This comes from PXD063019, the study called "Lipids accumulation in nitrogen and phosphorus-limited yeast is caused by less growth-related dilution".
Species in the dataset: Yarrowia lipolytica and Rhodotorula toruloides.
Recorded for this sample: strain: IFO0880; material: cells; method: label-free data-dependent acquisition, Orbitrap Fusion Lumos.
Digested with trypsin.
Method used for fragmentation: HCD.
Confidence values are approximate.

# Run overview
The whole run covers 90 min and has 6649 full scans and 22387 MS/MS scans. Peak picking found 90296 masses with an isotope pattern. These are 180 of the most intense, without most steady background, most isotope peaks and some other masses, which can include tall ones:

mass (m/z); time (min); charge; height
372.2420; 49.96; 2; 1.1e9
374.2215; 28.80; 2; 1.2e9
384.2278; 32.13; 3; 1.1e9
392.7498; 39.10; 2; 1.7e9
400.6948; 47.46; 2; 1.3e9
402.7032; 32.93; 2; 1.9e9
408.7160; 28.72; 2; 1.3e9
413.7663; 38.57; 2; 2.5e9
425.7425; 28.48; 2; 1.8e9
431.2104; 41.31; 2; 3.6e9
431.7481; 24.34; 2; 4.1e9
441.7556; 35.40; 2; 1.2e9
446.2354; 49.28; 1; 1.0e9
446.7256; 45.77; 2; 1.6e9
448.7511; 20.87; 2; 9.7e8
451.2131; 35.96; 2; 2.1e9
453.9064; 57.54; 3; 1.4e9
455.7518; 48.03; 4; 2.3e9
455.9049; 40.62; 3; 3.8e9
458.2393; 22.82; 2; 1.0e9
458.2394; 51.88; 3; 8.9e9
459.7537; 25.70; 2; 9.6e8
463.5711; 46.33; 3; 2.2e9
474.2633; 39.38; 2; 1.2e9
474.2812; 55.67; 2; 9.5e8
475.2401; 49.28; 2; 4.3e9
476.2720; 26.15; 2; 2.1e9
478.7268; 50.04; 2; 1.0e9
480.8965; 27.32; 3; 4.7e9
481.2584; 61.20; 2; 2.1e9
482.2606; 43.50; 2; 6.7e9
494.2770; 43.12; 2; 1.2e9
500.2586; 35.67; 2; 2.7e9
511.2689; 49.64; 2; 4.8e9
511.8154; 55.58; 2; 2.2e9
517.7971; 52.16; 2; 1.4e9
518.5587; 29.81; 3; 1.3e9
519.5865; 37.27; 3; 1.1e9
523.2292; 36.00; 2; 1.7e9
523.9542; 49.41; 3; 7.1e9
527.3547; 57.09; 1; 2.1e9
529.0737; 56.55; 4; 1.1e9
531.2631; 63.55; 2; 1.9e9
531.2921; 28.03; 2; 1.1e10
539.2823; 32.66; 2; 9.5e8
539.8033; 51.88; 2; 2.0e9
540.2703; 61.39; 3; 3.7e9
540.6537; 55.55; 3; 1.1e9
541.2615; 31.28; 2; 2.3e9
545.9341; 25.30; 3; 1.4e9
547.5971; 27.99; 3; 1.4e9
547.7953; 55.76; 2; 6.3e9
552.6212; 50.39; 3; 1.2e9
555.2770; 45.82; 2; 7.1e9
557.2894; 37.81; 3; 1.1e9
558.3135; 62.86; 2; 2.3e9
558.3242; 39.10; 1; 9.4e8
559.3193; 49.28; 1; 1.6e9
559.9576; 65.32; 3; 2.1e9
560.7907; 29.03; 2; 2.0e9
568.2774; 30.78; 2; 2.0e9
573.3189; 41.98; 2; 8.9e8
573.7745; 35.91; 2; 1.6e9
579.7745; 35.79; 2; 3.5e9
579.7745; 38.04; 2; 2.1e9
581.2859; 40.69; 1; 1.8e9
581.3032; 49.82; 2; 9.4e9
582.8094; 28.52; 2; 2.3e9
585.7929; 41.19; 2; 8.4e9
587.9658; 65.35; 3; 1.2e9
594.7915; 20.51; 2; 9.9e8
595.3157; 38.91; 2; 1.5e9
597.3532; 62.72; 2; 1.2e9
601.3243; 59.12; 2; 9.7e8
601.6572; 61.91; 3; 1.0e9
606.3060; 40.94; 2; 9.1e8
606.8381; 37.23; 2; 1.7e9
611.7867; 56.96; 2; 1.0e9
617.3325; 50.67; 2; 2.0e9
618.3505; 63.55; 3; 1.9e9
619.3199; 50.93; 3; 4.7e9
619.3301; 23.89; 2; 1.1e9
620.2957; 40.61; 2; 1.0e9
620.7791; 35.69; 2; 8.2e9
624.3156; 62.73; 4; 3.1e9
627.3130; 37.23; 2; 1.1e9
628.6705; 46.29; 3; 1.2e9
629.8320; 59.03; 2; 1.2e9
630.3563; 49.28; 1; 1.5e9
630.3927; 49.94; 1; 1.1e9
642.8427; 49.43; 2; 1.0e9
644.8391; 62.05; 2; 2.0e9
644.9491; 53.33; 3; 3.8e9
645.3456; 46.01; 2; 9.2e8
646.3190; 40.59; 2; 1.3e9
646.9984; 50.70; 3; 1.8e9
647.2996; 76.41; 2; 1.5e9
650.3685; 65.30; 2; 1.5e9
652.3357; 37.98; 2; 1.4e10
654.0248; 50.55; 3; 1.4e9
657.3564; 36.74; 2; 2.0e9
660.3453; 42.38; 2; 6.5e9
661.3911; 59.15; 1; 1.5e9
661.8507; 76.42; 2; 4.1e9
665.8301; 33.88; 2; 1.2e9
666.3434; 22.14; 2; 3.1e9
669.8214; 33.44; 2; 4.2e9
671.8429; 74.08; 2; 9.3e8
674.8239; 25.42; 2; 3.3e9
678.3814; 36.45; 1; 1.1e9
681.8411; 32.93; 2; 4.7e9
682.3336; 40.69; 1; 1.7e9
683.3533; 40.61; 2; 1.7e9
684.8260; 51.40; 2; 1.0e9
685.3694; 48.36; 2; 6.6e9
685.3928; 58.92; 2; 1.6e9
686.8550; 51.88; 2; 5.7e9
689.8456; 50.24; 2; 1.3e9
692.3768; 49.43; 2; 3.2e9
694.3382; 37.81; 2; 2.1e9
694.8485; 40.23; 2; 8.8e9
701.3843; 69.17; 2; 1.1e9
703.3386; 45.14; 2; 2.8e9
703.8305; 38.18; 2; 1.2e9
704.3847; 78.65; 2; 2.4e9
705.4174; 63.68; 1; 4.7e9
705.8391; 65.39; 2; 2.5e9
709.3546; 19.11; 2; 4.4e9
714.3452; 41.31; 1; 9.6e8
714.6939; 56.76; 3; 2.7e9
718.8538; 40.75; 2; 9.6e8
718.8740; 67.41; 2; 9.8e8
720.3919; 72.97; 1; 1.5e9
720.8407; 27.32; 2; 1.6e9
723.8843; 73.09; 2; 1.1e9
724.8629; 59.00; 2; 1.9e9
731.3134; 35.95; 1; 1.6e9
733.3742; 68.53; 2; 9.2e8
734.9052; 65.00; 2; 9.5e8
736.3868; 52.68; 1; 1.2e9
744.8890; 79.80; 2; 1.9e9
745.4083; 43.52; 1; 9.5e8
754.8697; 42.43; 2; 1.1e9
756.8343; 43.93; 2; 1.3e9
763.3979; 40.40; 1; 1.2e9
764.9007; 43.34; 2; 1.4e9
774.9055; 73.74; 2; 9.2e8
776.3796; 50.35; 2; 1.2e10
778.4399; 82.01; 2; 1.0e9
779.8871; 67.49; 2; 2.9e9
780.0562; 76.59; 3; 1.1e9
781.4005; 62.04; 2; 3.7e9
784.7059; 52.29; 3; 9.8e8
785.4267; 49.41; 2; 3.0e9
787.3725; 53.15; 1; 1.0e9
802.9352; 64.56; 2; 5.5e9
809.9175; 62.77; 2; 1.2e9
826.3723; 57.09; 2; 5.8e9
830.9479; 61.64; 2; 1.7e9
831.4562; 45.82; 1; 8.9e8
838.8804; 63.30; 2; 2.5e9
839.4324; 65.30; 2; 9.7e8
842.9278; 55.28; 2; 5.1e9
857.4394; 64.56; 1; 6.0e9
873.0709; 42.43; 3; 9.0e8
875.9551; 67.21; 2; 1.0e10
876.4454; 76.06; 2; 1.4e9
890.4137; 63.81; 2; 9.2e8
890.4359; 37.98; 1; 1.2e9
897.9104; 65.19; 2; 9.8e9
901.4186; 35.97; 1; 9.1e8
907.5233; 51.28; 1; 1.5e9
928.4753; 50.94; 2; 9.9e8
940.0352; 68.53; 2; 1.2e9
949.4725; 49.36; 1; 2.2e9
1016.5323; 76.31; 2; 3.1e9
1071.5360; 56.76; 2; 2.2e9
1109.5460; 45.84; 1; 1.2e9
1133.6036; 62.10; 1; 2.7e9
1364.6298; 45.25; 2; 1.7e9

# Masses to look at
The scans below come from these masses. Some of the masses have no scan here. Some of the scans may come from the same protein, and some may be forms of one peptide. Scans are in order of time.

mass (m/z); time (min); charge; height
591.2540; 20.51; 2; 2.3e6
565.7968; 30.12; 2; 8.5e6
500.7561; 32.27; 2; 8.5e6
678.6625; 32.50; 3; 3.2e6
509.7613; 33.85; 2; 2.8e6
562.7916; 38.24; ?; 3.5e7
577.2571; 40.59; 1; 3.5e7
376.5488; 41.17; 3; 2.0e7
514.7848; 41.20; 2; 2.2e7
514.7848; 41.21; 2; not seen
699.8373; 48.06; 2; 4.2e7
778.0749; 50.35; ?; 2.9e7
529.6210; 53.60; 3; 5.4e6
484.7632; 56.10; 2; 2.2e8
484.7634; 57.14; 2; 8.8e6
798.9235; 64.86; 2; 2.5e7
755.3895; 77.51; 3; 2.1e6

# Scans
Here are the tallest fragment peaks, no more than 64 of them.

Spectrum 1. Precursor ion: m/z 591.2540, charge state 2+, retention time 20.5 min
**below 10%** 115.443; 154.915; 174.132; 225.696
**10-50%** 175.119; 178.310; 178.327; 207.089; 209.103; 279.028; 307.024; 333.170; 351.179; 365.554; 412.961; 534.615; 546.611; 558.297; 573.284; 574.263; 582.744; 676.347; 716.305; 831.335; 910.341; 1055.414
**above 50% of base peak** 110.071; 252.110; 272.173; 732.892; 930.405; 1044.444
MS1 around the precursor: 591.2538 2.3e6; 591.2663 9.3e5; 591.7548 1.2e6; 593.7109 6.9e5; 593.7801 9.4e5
Leading candidate: HNVDC(+125.05)SEPR (high)
Source protein: Lysine--tRNA ligase (FGENESH: predicted gene_2.35, A0A0K3C937)
Peak annotations: 175.119 is y1 +R, 272.173 is y2 +P, 716.305 is y5 +C(+125.05)SE, 831.335 is y6 +D, 930.405 is y7 +V, 1044.444 is y8 +N, 252.110 is b2 +HN, 351.179 is b3 +V, 910.341 is b7, 333.170 is b3-H2O, 582.744 is p-NH3++, 110.071 is H immonium

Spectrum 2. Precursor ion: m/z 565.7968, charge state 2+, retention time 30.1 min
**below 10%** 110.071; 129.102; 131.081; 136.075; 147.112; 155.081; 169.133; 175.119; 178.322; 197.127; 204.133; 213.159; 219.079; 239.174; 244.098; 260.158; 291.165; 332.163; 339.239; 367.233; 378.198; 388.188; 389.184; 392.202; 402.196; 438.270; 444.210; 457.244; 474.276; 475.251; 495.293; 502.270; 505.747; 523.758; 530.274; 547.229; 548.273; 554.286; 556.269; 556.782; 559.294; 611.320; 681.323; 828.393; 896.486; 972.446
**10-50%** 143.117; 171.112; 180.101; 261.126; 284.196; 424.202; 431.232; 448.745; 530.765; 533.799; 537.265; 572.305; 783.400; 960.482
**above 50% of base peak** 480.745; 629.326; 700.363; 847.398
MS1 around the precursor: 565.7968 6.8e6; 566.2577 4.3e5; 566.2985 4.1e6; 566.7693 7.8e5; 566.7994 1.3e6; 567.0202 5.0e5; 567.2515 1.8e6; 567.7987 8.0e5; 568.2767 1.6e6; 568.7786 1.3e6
Leading candidate: AVLM(+15.99)AGPPSSGK (high)
Source protein: RuvB-like helicase 2 (Rt10032_c02g1035, A0A511K9I9)
Peak annotations: 147.112 is y1 +K, 204.133 is y2 +G, 291.165 is y3 +S, 378.198 is y4 +S, 475.251 is y5 +P, 572.305 is y6 +P, 629.326 is y7 +G, 700.363 is y8 +A, 847.398 is y9 +M(+15.99), 424.202 is y9++, 960.482 is y10 +L, 480.745 is y10++, 530.274 is y11++ +V, 171.112 is b2 +AV, 284.196 is b3 +L, 431.232 is b4 +M(+15.99), 502.270 is b5 +A, 559.294 is b6 +G, 129.102 is y1-H2O, 457.244 is y5-H2O, 611.320 is y7-H2O, 783.400 is y9-CH4SO, 392.202 is y9-CH4SO++, 896.486 is y10-CH4SO, 448.745 is y10-CH4SO++, 367.233 is b4-CH4SO, 438.270 is b5-CH4SO, 495.293 is b6-CH4SO, 143.117 is a2, 474.276 is a5, 533.799 is p-CH4SO++, 155.081 is internal GP, 213.159 is internal VL, 219.079 is internal M(+15.99)A, 261.126 is internal LM(+15.99), 332.163 is internal LM(+15.99)A, 389.184 is internal LM(+15.99)AG

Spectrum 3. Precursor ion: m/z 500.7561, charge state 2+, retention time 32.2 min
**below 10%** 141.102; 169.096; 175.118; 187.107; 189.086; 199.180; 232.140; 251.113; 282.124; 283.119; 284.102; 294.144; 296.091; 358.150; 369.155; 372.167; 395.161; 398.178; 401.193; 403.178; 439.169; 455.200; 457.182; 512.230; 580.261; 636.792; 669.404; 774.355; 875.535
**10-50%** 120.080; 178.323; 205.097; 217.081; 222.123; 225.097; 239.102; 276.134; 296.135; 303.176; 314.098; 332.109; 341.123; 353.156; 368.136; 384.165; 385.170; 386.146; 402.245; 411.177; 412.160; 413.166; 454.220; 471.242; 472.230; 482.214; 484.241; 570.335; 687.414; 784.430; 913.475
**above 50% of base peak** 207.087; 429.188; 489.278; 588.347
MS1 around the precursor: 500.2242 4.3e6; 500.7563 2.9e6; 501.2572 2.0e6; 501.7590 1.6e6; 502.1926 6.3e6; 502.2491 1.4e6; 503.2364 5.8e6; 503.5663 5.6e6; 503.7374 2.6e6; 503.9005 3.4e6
Leading candidate: SED(-18.01)VVSVAGR (fairly high)
Source protein: Lysine--tRNA ligase (FGENESH: predicted gene_2.35, A0A0K3C937)
Peak annotations: 175.118 is y1 +R, 232.140 is y2 +G, 303.176 is y3 +A, 402.245 is y4 +V, 489.278 is y5 +S, 588.347 is y6 +V, 687.414 is y7 +V, 784.430 is y8 +D(-18.01), 913.475 is y9 +E, 217.081 is b2 +SE, 314.098 is b3 +D(-18.01), 413.166 is b4 +V, 512.230 is b5 +V, 570.335 is y6-H2O, 669.404 is y7-H2O, 189.086 is a2, 385.170 is a4, 484.241 is a5

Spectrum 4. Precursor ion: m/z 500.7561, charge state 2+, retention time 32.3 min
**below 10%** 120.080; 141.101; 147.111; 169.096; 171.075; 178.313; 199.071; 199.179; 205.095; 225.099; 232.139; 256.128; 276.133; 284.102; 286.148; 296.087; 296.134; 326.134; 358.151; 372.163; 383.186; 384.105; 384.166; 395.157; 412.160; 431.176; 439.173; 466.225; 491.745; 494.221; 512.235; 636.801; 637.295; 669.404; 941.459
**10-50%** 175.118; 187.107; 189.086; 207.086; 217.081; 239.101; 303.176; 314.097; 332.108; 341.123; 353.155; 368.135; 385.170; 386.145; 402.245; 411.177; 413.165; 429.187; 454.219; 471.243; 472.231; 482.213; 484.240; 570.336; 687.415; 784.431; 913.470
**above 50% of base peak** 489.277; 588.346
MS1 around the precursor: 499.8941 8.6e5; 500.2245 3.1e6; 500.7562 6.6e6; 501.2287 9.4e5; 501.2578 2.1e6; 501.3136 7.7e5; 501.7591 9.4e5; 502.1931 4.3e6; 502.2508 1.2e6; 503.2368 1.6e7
Same precursor as scan 3 and at about the same time. Shared peaks include that scan's y2, y3, y4, y5, y6, y7, y8 and y9.
Leading candidate: SED(-18.01)VVSVAGR (fairly high)
Source protein: Lysine--tRNA ligase (FGENESH: predicted gene_2.35, A0A0K3C937)
Peak annotations: 175.118 is y1 +R, 232.139 is y2 +G, 303.176 is y3 +A, 402.245 is y4 +V, 489.277 is y5 +S, 588.346 is y6 +V, 687.415 is y7 +V, 784.431 is y8 +D(-18.01), 913.470 is y9 +E, 217.081 is b2 +SE, 314.097 is b3 +D(-18.01), 413.165 is b4 +V, 512.235 is b5 +V, 286.148 is y3-NH3, 570.336 is y6-H2O, 669.404 is y7-H2O, 199.071 is b2-H2O, 296.087 is b3-H2O, 395.157 is b4-H2O, 494.221 is b5-H2O, 189.086 is a2, 385.170 is a4, 484.240 is a5, 491.745 is p-H2O++, 169.096 is internal VS-H2O, 187.107 is internal VS, 326.134 is internal ED(-18.01)V

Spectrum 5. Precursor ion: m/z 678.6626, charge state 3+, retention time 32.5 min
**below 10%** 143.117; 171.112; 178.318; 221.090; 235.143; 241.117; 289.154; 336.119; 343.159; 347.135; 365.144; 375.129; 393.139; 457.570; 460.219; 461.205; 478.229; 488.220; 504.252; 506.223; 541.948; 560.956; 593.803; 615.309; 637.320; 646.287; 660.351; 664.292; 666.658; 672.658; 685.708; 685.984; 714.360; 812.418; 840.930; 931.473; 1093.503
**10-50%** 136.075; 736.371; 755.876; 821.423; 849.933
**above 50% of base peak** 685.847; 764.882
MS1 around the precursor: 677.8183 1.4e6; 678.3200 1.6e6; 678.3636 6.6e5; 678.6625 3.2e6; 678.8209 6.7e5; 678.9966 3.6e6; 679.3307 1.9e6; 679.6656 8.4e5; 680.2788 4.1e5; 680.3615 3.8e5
Leading candidate: GDYGLGTPSQAAAGGGAGQSRR (fairly high)
Source protein: BAG domain-containing protein (AAT19DRAFT_13298, A0A2T0AE40)
Peak annotations: 593.803 is y13++, 637.320 is y14++ +S, 685.847 is y15++ +P, 736.371 is y16++ +T, 764.882 is y17++ +G, 821.423 is y18++ +L, 849.933 is y19++ +G, 931.473 is y20++ +Y, 336.119 is b3 +GDY, 393.139 is b4 +G, 506.223 is b5 +L, 664.292 is b7 +GT, 714.360 is y7-NH3, 755.876 is y17-H2O++, 812.418 is y18-H2O++, 840.930 is y19-H2O++, 375.129 is b4-H2O, 646.287 is b7-H2O, 365.144 is a4, 478.229 is a5, 672.658 is p-H2O+++, 143.117 is internal GL-CO, 171.112 is internal GL, 221.090 is internal YG, 343.159 is internal GTPS, 136.075 is Y immonium

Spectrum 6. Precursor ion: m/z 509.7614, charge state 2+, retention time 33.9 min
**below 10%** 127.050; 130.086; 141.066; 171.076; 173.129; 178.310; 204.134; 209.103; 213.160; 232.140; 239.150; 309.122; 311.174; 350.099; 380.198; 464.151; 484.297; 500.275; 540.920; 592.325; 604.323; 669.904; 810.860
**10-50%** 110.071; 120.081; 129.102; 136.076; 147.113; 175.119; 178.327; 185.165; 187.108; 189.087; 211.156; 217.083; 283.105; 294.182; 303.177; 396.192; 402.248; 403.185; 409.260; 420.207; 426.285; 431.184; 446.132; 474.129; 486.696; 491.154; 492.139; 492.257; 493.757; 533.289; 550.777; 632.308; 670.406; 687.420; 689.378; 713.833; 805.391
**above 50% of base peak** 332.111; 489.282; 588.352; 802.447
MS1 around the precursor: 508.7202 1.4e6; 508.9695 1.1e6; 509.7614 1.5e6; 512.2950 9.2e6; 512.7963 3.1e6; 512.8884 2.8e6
Against scan 3, this peptide measures about 18.01 Da heavier. The peaks in common include that scan's b2, y1, y2, y3, y4, y5, y6 and y7. Moved by the same mass: scan 3's b3 to 332.111, b4 to 431.184, y8 to 802.447.
Leading candidate: SEDVVSVAGR (high)
Source protein: Lysine--tRNA ligase (FGENESH: predicted gene_2.35, A0A0K3C937)
Peak annotations: 175.119 is y1 +R, 232.140 is y2 +G, 303.177 is y3 +A, 402.248 is y4 +V, 489.282 is y5 +S, 588.352 is y6 +V, 687.420 is y7 +V, 802.447 is y8 +D, 217.083 is b2 +SE, 332.111 is b3 +D, 431.184 is b4 +V, 189.087 is a2, 403.185 is a4

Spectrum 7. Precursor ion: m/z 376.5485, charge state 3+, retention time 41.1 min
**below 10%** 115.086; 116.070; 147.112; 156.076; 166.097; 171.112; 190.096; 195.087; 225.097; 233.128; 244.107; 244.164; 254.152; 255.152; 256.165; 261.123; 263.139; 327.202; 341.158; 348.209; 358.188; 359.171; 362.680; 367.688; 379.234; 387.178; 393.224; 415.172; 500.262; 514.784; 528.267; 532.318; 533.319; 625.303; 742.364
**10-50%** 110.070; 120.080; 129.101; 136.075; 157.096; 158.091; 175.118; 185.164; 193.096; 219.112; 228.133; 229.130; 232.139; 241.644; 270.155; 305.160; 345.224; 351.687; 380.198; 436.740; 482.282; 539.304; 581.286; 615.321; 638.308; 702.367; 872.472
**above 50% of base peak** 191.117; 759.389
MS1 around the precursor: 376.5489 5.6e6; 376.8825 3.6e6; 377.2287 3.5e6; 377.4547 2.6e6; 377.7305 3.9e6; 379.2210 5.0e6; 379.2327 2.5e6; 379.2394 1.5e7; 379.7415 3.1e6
Leading candidate: VGVIGYGHIGR (high)
Source protein: BY PROTMAP: gi|472584261|gb|EMS21867.1| 2-hydroxyacid dehydrogenase [Rhodosporidium toruloides NP11] gi|647394413|emb|CDR35642.1| RHTO0S01e03906g1_1 [Rhodosporidium toruloides] (FGENESH: predicted gene_10.185, A0A0K3CLB6)
Peak annotations: 175.118 is y1 +R, 232.139 is y2 +G, 345.224 is y3 +I, 482.282 is y4 +H, 241.644 is y4++, 539.304 is y5 +G, 270.155 is y5++, 702.367 is y6 +Y, 351.687 is y6++, 759.389 is y7 +G, 380.198 is y7++, 872.472 is y8 +I, 436.740 is y8++, 514.784 is y10++ +GV, 157.096 is b2 +VG, 256.165 is b3 +V, 158.091 is y1-NH3, 742.364 is y7-NH3, 129.101 is a2, 171.112 is internal IG, 195.087 is internal GH, 327.202 is internal GVIG, 415.172 is internal GYGH, 110.070 is H immonium, 136.075 is Y immonium

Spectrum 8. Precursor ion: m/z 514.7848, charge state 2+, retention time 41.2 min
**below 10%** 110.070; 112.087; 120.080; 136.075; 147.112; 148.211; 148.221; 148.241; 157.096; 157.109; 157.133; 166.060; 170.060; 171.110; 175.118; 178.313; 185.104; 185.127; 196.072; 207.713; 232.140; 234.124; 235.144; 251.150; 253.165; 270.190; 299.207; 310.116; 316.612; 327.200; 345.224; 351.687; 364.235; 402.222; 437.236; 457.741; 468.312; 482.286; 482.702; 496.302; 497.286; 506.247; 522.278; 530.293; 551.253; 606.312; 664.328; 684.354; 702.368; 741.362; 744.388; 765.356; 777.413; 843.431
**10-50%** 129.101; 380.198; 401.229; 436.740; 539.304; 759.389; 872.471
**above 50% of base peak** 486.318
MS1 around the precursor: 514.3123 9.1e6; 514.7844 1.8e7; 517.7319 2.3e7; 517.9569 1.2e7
Against scan 7, the neutral mass is about 99.07 Da lighter. The two peak together, so the shorter may have broken off the longer in the ion source. Shared peaks include that scan's y4, y5, y6, y6++, y7, y7++, y8 and y8++. Shifted by that mass: that scan's b3 to 157.096 (b2 here).
Leading candidate: GVIGYGHIGR (high)
Source protein: BY PROTMAP: gi|472584261|gb|EMS21867.1| 2-hydroxyacid dehydrogenase [Rhodosporidium toruloides NP11] gi|647394413|emb|CDR35642.1| RHTO0S01e03906g1_1 [Rhodosporidium toruloides] (FGENESH: predicted gene_10.185, A0A0K3CLB6)
Peak annotations: 175.118 is y1 +R, 232.140 is y2 +G, 345.224 is y3 +I, 482.286 is y4 +H, 539.304 is y5 +G, 702.368 is y6 +Y, 351.687 is y6++, 759.389 is y7 +G, 380.198 is y7++, 872.471 is y8 +I, 436.740 is y8++, 157.096 is b2 +GV, 327.200 is b4 +IG, 157.109 is y1-H2O, 522.278 is y5-NH3, 129.101 is a2, 299.207 is a4, 251.150 is internal HI, 110.070 is H immonium, 112.087 is R-NH3 immonium, 136.075 is Y immonium

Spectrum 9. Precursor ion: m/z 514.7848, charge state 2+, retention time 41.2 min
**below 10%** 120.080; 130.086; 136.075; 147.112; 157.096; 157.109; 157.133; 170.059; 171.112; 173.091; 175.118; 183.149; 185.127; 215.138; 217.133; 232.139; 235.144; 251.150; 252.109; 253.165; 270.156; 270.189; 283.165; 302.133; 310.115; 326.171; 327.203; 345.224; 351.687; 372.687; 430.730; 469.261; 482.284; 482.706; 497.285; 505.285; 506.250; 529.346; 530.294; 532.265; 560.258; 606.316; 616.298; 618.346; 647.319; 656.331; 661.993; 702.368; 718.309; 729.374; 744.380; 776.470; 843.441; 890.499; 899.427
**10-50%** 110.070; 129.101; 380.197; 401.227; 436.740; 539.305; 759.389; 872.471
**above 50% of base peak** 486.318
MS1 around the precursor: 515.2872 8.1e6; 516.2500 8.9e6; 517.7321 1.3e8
The same precursor as scan 8 and at about the same time. Shared peaks include scan 8's y4, y5, y6, y6++, y7, y7++, y8 and y8++.
Leading candidate: GVIGYGHIGR (high)
Source protein: BY PROTMAP: gi|472584261|gb|EMS21867.1| 2-hydroxyacid dehydrogenase [Rhodosporidium toruloides NP11] gi|647394413|emb|CDR35642.1| RHTO0S01e03906g1_1 [Rhodosporidium toruloides] (FGENESH: predicted gene_10.185, A0A0K3CLB6)
Peak annotations: 175.118 is y1 +R, 232.139 is y2 +G, 345.224 is y3 +I, 482.284 is y4 +H, 539.305 is y5 +G, 270.156 is y5++, 702.368 is y6 +Y, 351.687 is y6++, 759.389 is y7 +G, 380.197 is y7++, 872.471 is y8 +I, 436.740 is y8++, 157.096 is b2 +GV, 327.203 is b4 +IG, 157.109 is y1-H2O, 129.101 is a2, 110.070 is H immonium, 136.075 is Y immonium

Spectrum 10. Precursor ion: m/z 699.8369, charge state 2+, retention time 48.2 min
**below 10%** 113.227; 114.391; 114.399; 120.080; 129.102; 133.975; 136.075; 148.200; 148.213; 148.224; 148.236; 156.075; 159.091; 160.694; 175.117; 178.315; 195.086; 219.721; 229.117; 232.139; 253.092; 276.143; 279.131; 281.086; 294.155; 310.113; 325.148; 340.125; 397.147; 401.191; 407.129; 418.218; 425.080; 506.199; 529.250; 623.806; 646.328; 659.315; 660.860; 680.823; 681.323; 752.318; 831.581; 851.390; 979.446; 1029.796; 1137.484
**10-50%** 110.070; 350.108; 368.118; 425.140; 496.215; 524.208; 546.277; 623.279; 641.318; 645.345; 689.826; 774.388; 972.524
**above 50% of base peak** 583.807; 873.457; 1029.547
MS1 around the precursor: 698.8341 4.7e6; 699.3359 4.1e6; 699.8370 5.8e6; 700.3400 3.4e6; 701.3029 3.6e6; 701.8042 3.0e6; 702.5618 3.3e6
Leading candidate: DDHGVVEVQWGR picked at isotope +2 (high)
Source protein: BAG domain-containing protein (AAT19DRAFT_13298, A0A2T0AE40)
Peak annotations: 175.117 is y1 +R, 232.139 is y2 +G, 418.218 is y3 +W, 546.277 is y4 +Q, 645.345 is y5 +V, 774.388 is y6 +E, 873.457 is y7 +V, 972.524 is y8 +V, 1029.547 is y9 +G, 583.807 is y10++ +H, 641.318 is y11++ +D, 368.118 is b3 +DDH, 425.140 is b4 +G, 524.208 is b5 +V, 623.279 is b6 +V, 752.318 is b7 +E, 851.390 is b8 +V, 979.446 is b9 +Q, 401.191 is y3-NH3, 529.250 is y4-NH3, 350.108 is b3-H2O, 407.129 is b4-H2O, 506.199 is b5-H2O, 340.125 is a3, 397.147 is a4, 496.215 is a5, 689.826 is p-H2O++, 195.086 is internal HG, 229.117 is internal VE, 253.092 is internal DH, 294.155 is internal HGV, 310.113 is internal DHG, 110.070 is H immonium, 159.091 is W immonium

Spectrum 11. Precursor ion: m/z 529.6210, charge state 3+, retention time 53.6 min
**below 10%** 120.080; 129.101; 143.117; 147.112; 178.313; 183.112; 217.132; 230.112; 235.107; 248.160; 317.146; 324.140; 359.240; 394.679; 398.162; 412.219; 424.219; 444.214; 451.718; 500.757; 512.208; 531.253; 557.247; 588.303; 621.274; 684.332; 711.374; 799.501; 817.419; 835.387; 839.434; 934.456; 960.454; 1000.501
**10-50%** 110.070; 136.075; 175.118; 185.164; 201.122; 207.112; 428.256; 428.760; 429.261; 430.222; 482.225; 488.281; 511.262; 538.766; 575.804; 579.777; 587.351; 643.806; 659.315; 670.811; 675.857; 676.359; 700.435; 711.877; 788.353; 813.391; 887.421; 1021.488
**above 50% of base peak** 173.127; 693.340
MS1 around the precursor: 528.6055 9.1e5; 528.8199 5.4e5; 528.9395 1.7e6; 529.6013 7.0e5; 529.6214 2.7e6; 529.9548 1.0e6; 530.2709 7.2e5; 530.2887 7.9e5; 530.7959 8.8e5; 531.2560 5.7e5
Leading candidate: GRTTDQEVLVEALR (high)
Source protein: BY PROTMAP: gi|472584261|gb|EMS21867.1| 2-hydroxyacid dehydrogenase [Rhodosporidium toruloides NP11] gi|647394413|emb|CDR35642.1| RHTO0S01e03906g1_1 [Rhodosporidium toruloides] (FGENESH: predicted gene_10.185, A0A0K3CLB6)
Peak annotations: 175.118 is y1 +R, 359.240 is y3 +AL, 488.281 is y4 +E, 587.351 is y5 +V, 700.435 is y6 +L, 799.501 is y7 +V, 531.253 is b5, 659.315 is b6 +Q, 788.353 is b7 +E, 394.679 is b7++, 887.421 is b8 +V, 444.214 is b8++, 1000.501 is b9 +L, 500.757 is b9++

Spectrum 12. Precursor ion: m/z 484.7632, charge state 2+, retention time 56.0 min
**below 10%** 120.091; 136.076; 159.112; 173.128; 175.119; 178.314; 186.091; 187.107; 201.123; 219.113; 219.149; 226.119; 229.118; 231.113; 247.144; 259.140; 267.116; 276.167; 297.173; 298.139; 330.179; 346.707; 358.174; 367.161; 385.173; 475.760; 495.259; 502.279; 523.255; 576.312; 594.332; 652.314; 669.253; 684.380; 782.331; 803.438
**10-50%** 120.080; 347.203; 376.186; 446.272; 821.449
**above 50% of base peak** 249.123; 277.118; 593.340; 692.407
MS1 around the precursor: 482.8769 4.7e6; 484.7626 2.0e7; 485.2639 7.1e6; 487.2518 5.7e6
Leading candidate: FEVFVATR (high)
Source protein: Lysine--tRNA ligase (FGENESH: predicted gene_2.35, A0A0K3C937)
Peak annotations: 175.119 is y1 +R, 276.167 is y2 +T, 347.203 is y3 +A, 446.272 is y4 +V, 593.340 is y5 +F, 297.173 is y5++, 692.407 is y6 +V, 346.707 is y6++, 821.449 is y7 +E, 277.118 is b2 +FE, 376.186 is b3 +V, 523.255 is b4 +F, 259.140 is y2-NH3, 330.179 is y3-NH3, 576.312 is y5-NH3, 803.438 is y7-H2O, 358.174 is b3-H2O, 249.123 is a2, 495.259 is a4, 475.760 is p-H2O++, 201.123 is internal EV-CO, 219.149 is internal VF-CO, 229.118 is internal EV, 247.144 is internal VF, 120.080 is F immonium

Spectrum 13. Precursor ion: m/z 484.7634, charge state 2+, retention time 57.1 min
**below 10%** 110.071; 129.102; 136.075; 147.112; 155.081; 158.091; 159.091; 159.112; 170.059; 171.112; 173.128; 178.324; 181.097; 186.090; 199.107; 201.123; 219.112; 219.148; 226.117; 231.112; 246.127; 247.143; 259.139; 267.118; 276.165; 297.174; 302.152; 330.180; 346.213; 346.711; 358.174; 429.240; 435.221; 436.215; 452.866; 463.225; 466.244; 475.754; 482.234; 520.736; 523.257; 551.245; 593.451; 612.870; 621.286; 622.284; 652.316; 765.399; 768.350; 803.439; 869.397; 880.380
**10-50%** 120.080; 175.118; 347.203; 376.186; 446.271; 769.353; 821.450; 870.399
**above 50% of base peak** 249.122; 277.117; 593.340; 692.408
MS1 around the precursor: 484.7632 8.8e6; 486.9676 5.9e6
The same precursor as scan 12. Recurring here: scan 12's y2, y3, y4, y5, y5++, y6, y6++ and y7.
Leading candidate: FEVFVATR (high)
Source protein: Lysine--tRNA ligase (FGENESH: predicted gene_2.35, A0A0K3C937)
Peak annotations: 175.118 is y1 +R, 276.165 is y2 +T, 347.203 is y3 +A, 446.271 is y4 +V, 593.340 is y5 +F, 297.174 is y5++, 692.408 is y6 +V, 346.711 is y6++, 821.450 is y7 +E, 277.117 is b2 +FE, 376.186 is b3 +V, 523.257 is b4 +F, 158.091 is y1-NH3, 259.139 is y2-NH3, 330.180 is y3-NH3, 803.439 is y7-H2O, 358.174 is b3-H2O, 249.122 is a2, 475.754 is p-H2O++, 171.112 is internal VA, 219.148 is internal VF-CO, 247.143 is internal VF, 346.213 is internal VFV, 120.080 is F immonium

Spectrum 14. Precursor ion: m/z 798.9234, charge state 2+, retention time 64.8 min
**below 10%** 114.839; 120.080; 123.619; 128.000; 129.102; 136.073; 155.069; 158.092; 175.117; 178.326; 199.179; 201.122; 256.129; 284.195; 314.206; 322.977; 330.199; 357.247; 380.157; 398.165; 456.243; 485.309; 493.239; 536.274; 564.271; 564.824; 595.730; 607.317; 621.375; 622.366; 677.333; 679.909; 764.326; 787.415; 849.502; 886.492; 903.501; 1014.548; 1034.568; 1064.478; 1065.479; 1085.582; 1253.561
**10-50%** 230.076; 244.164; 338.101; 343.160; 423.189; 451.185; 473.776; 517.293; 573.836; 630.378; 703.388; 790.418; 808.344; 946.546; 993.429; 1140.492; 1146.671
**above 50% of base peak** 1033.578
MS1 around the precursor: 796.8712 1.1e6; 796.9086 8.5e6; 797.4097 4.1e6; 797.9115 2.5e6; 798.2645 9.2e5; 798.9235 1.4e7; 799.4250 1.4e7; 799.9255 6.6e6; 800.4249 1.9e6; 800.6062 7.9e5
Leading candidate: SC(+47.98)VLLSPNLHQLPK (fairly high)
Source protein: Lysine--tRNA ligase (FGENESH: predicted gene_2.35, A0A0K3C937)
Peak annotations: 244.164 is y2 +PK, 357.247 is y3 +L, 485.309 is y4 +Q, 622.366 is y5 +H, 849.502 is y7 +NL, 946.546 is y8 +P, 473.776 is y8++, 1033.578 is y9 +S, 517.293 is y9++, 1146.671 is y10 +L, 573.836 is y10++, 630.378 is y11++ +L, 679.909 is y12++ +V, 338.101 is b3 +SC(+47.98)V, 451.185 is b4 +L, 564.271 is b5 +L, 677.333 is b12++, 129.102 is y1-H2O, 564.824 is y10-H2O++, 621.375 is y11-H2O++, 423.189 is a4, 536.274 is a5, 790.418 is p-NH3++, 201.122 is internal LS, 314.206 is internal LLS, 703.388 is internal PNLHQL

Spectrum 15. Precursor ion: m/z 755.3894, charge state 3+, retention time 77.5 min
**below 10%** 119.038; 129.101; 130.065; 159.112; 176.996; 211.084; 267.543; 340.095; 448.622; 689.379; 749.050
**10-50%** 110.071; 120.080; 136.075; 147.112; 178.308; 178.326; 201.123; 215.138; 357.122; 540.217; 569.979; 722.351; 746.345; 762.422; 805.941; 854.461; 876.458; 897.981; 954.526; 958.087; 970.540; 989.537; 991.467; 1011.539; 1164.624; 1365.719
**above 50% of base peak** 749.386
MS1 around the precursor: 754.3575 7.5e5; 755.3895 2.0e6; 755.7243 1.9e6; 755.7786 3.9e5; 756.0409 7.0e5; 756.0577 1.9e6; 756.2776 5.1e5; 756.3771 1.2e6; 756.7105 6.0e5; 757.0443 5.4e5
Leading candidate: QC(+125.05)ISPSFIVGHPQVMSPLAK (fairly high)
Source protein: Lysine--tRNA ligase (FGENESH: predicted gene_2.35, A0A0K3C937)
Peak annotations: 147.112 is y1 +K, 970.540 is y9, 1164.624 is y11 +GH, 762.422 is y14++ +FIV, 805.941 is y15++ +S, 854.461 is y16++ +P, 897.981 is y17++ +S, 954.526 is y18++ +I, 357.122 is b2 +QC(+125.05), 129.101 is y1-H2O, 201.123 is y2-NH3, 340.095 is b2-NH3, 540.217 is b4-NH3, 749.386 is p-H2O+++, 110.071 is H immonium, 120.080 is F immonium

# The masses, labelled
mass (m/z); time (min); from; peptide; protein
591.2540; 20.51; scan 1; HNVDC(+125.05)SEPR; Lysine--tRNA ligase (A0A0K3C937)
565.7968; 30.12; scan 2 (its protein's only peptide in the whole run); AVLM(+15.99)AGPPSSGK; RuvB-like helicase 2 (A0A511K9I9) (rests on one peptide)
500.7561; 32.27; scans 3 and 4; SED(-18.01)VVSVAGR; Lysine--tRNA ligase (A0A0K3C937)
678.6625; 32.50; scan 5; GDYGLGTPSQAAAGGGAGQSRR; BAG domain-containing protein (A0A2T0AE40)
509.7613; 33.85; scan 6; SEDVVSVAGR; Lysine--tRNA ligase (A0A0K3C937)
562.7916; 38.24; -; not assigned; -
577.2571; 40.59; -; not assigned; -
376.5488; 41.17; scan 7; VGVIGYGHIGR; BY PROTMAP: gi|472584261|gb|EMS21867.1| 2-hydroxyacid dehydrogenase [Rhodosporidium toruloides NP11] gi|647394413|emb|CDR35642.1| RHTO0S01e03906g1_1 [Rhodosporidium toruloides] (A0A0K3CLB6)
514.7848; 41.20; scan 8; GVIGYGHIGR; BY PROTMAP: gi|472584261|gb|EMS21867.1| 2-hydroxyacid dehydrogenase [Rhodosporidium toruloides NP11] gi|647394413|emb|CDR35642.1| RHTO0S01e03906g1_1 [Rhodosporidium toruloides] (A0A0K3CLB6)
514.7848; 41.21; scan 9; GVIGYGHIGR; BY PROTMAP: gi|472584261|gb|EMS21867.1| 2-hydroxyacid dehydrogenase [Rhodosporidium toruloides NP11] gi|647394413|emb|CDR35642.1| RHTO0S01e03906g1_1 [Rhodosporidium toruloides] (A0A0K3CLB6)
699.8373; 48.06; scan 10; DDHGVVEVQWGR picked at isotope +2; BAG domain-containing protein (A0A2T0AE40)
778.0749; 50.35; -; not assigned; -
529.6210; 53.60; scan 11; GRTTDQEVLVEALR; BY PROTMAP: gi|472584261|gb|EMS21867.1| 2-hydroxyacid dehydrogenase [Rhodosporidium toruloides NP11] gi|647394413|emb|CDR35642.1| RHTO0S01e03906g1_1 [Rhodosporidium toruloides] (A0A0K3CLB6)
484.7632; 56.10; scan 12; FEVFVATR; Lysine--tRNA ligase (A0A0K3C937)
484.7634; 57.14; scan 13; FEVFVATR; Lysine--tRNA ligase (A0A0K3C937)
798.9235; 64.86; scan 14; SC(+47.98)VLLSPNLHQLPK; Lysine--tRNA ligase (A0A0K3C937)
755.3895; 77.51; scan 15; QC(+125.05)ISPSFIVGHPQVMSPLAK; Lysine--tRNA ligase (A0A0K3C937)

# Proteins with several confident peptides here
- Scans 1, 3, 4, 6, 12, 13, 14 and 15: 5 peptides of Lysine--tRNA ligase (FGENESH: predicted gene_2.35, A0A0K3C937). These scans cover residues 176-185, 256-269, 484-492, 509-528 and 540-547 of its 653 residues.
- Scans 5 and 10: 2 peptides of BAG domain-containing protein (AAT19DRAFT_13298, A0A2T0AE40). These scans cover residues 76-97 and 100-111 of its 368 residues.
- Scans 7, 8, 9 and 11: 3 peptides of BY PROTMAP: gi|472584261|gb|EMS21867.1| 2-hydroxyacid dehydrogenase [Rhodosporidium toruloides NP11] gi|647394413|emb|CDR35642.1| RHTO0S01e03906g1_1 [Rhodosporidium toruloides] (FGENESH: predicted gene_10.185, A0A0K3CLB6). These scans cover residues 174-184 and 281-294 of its 384 residues.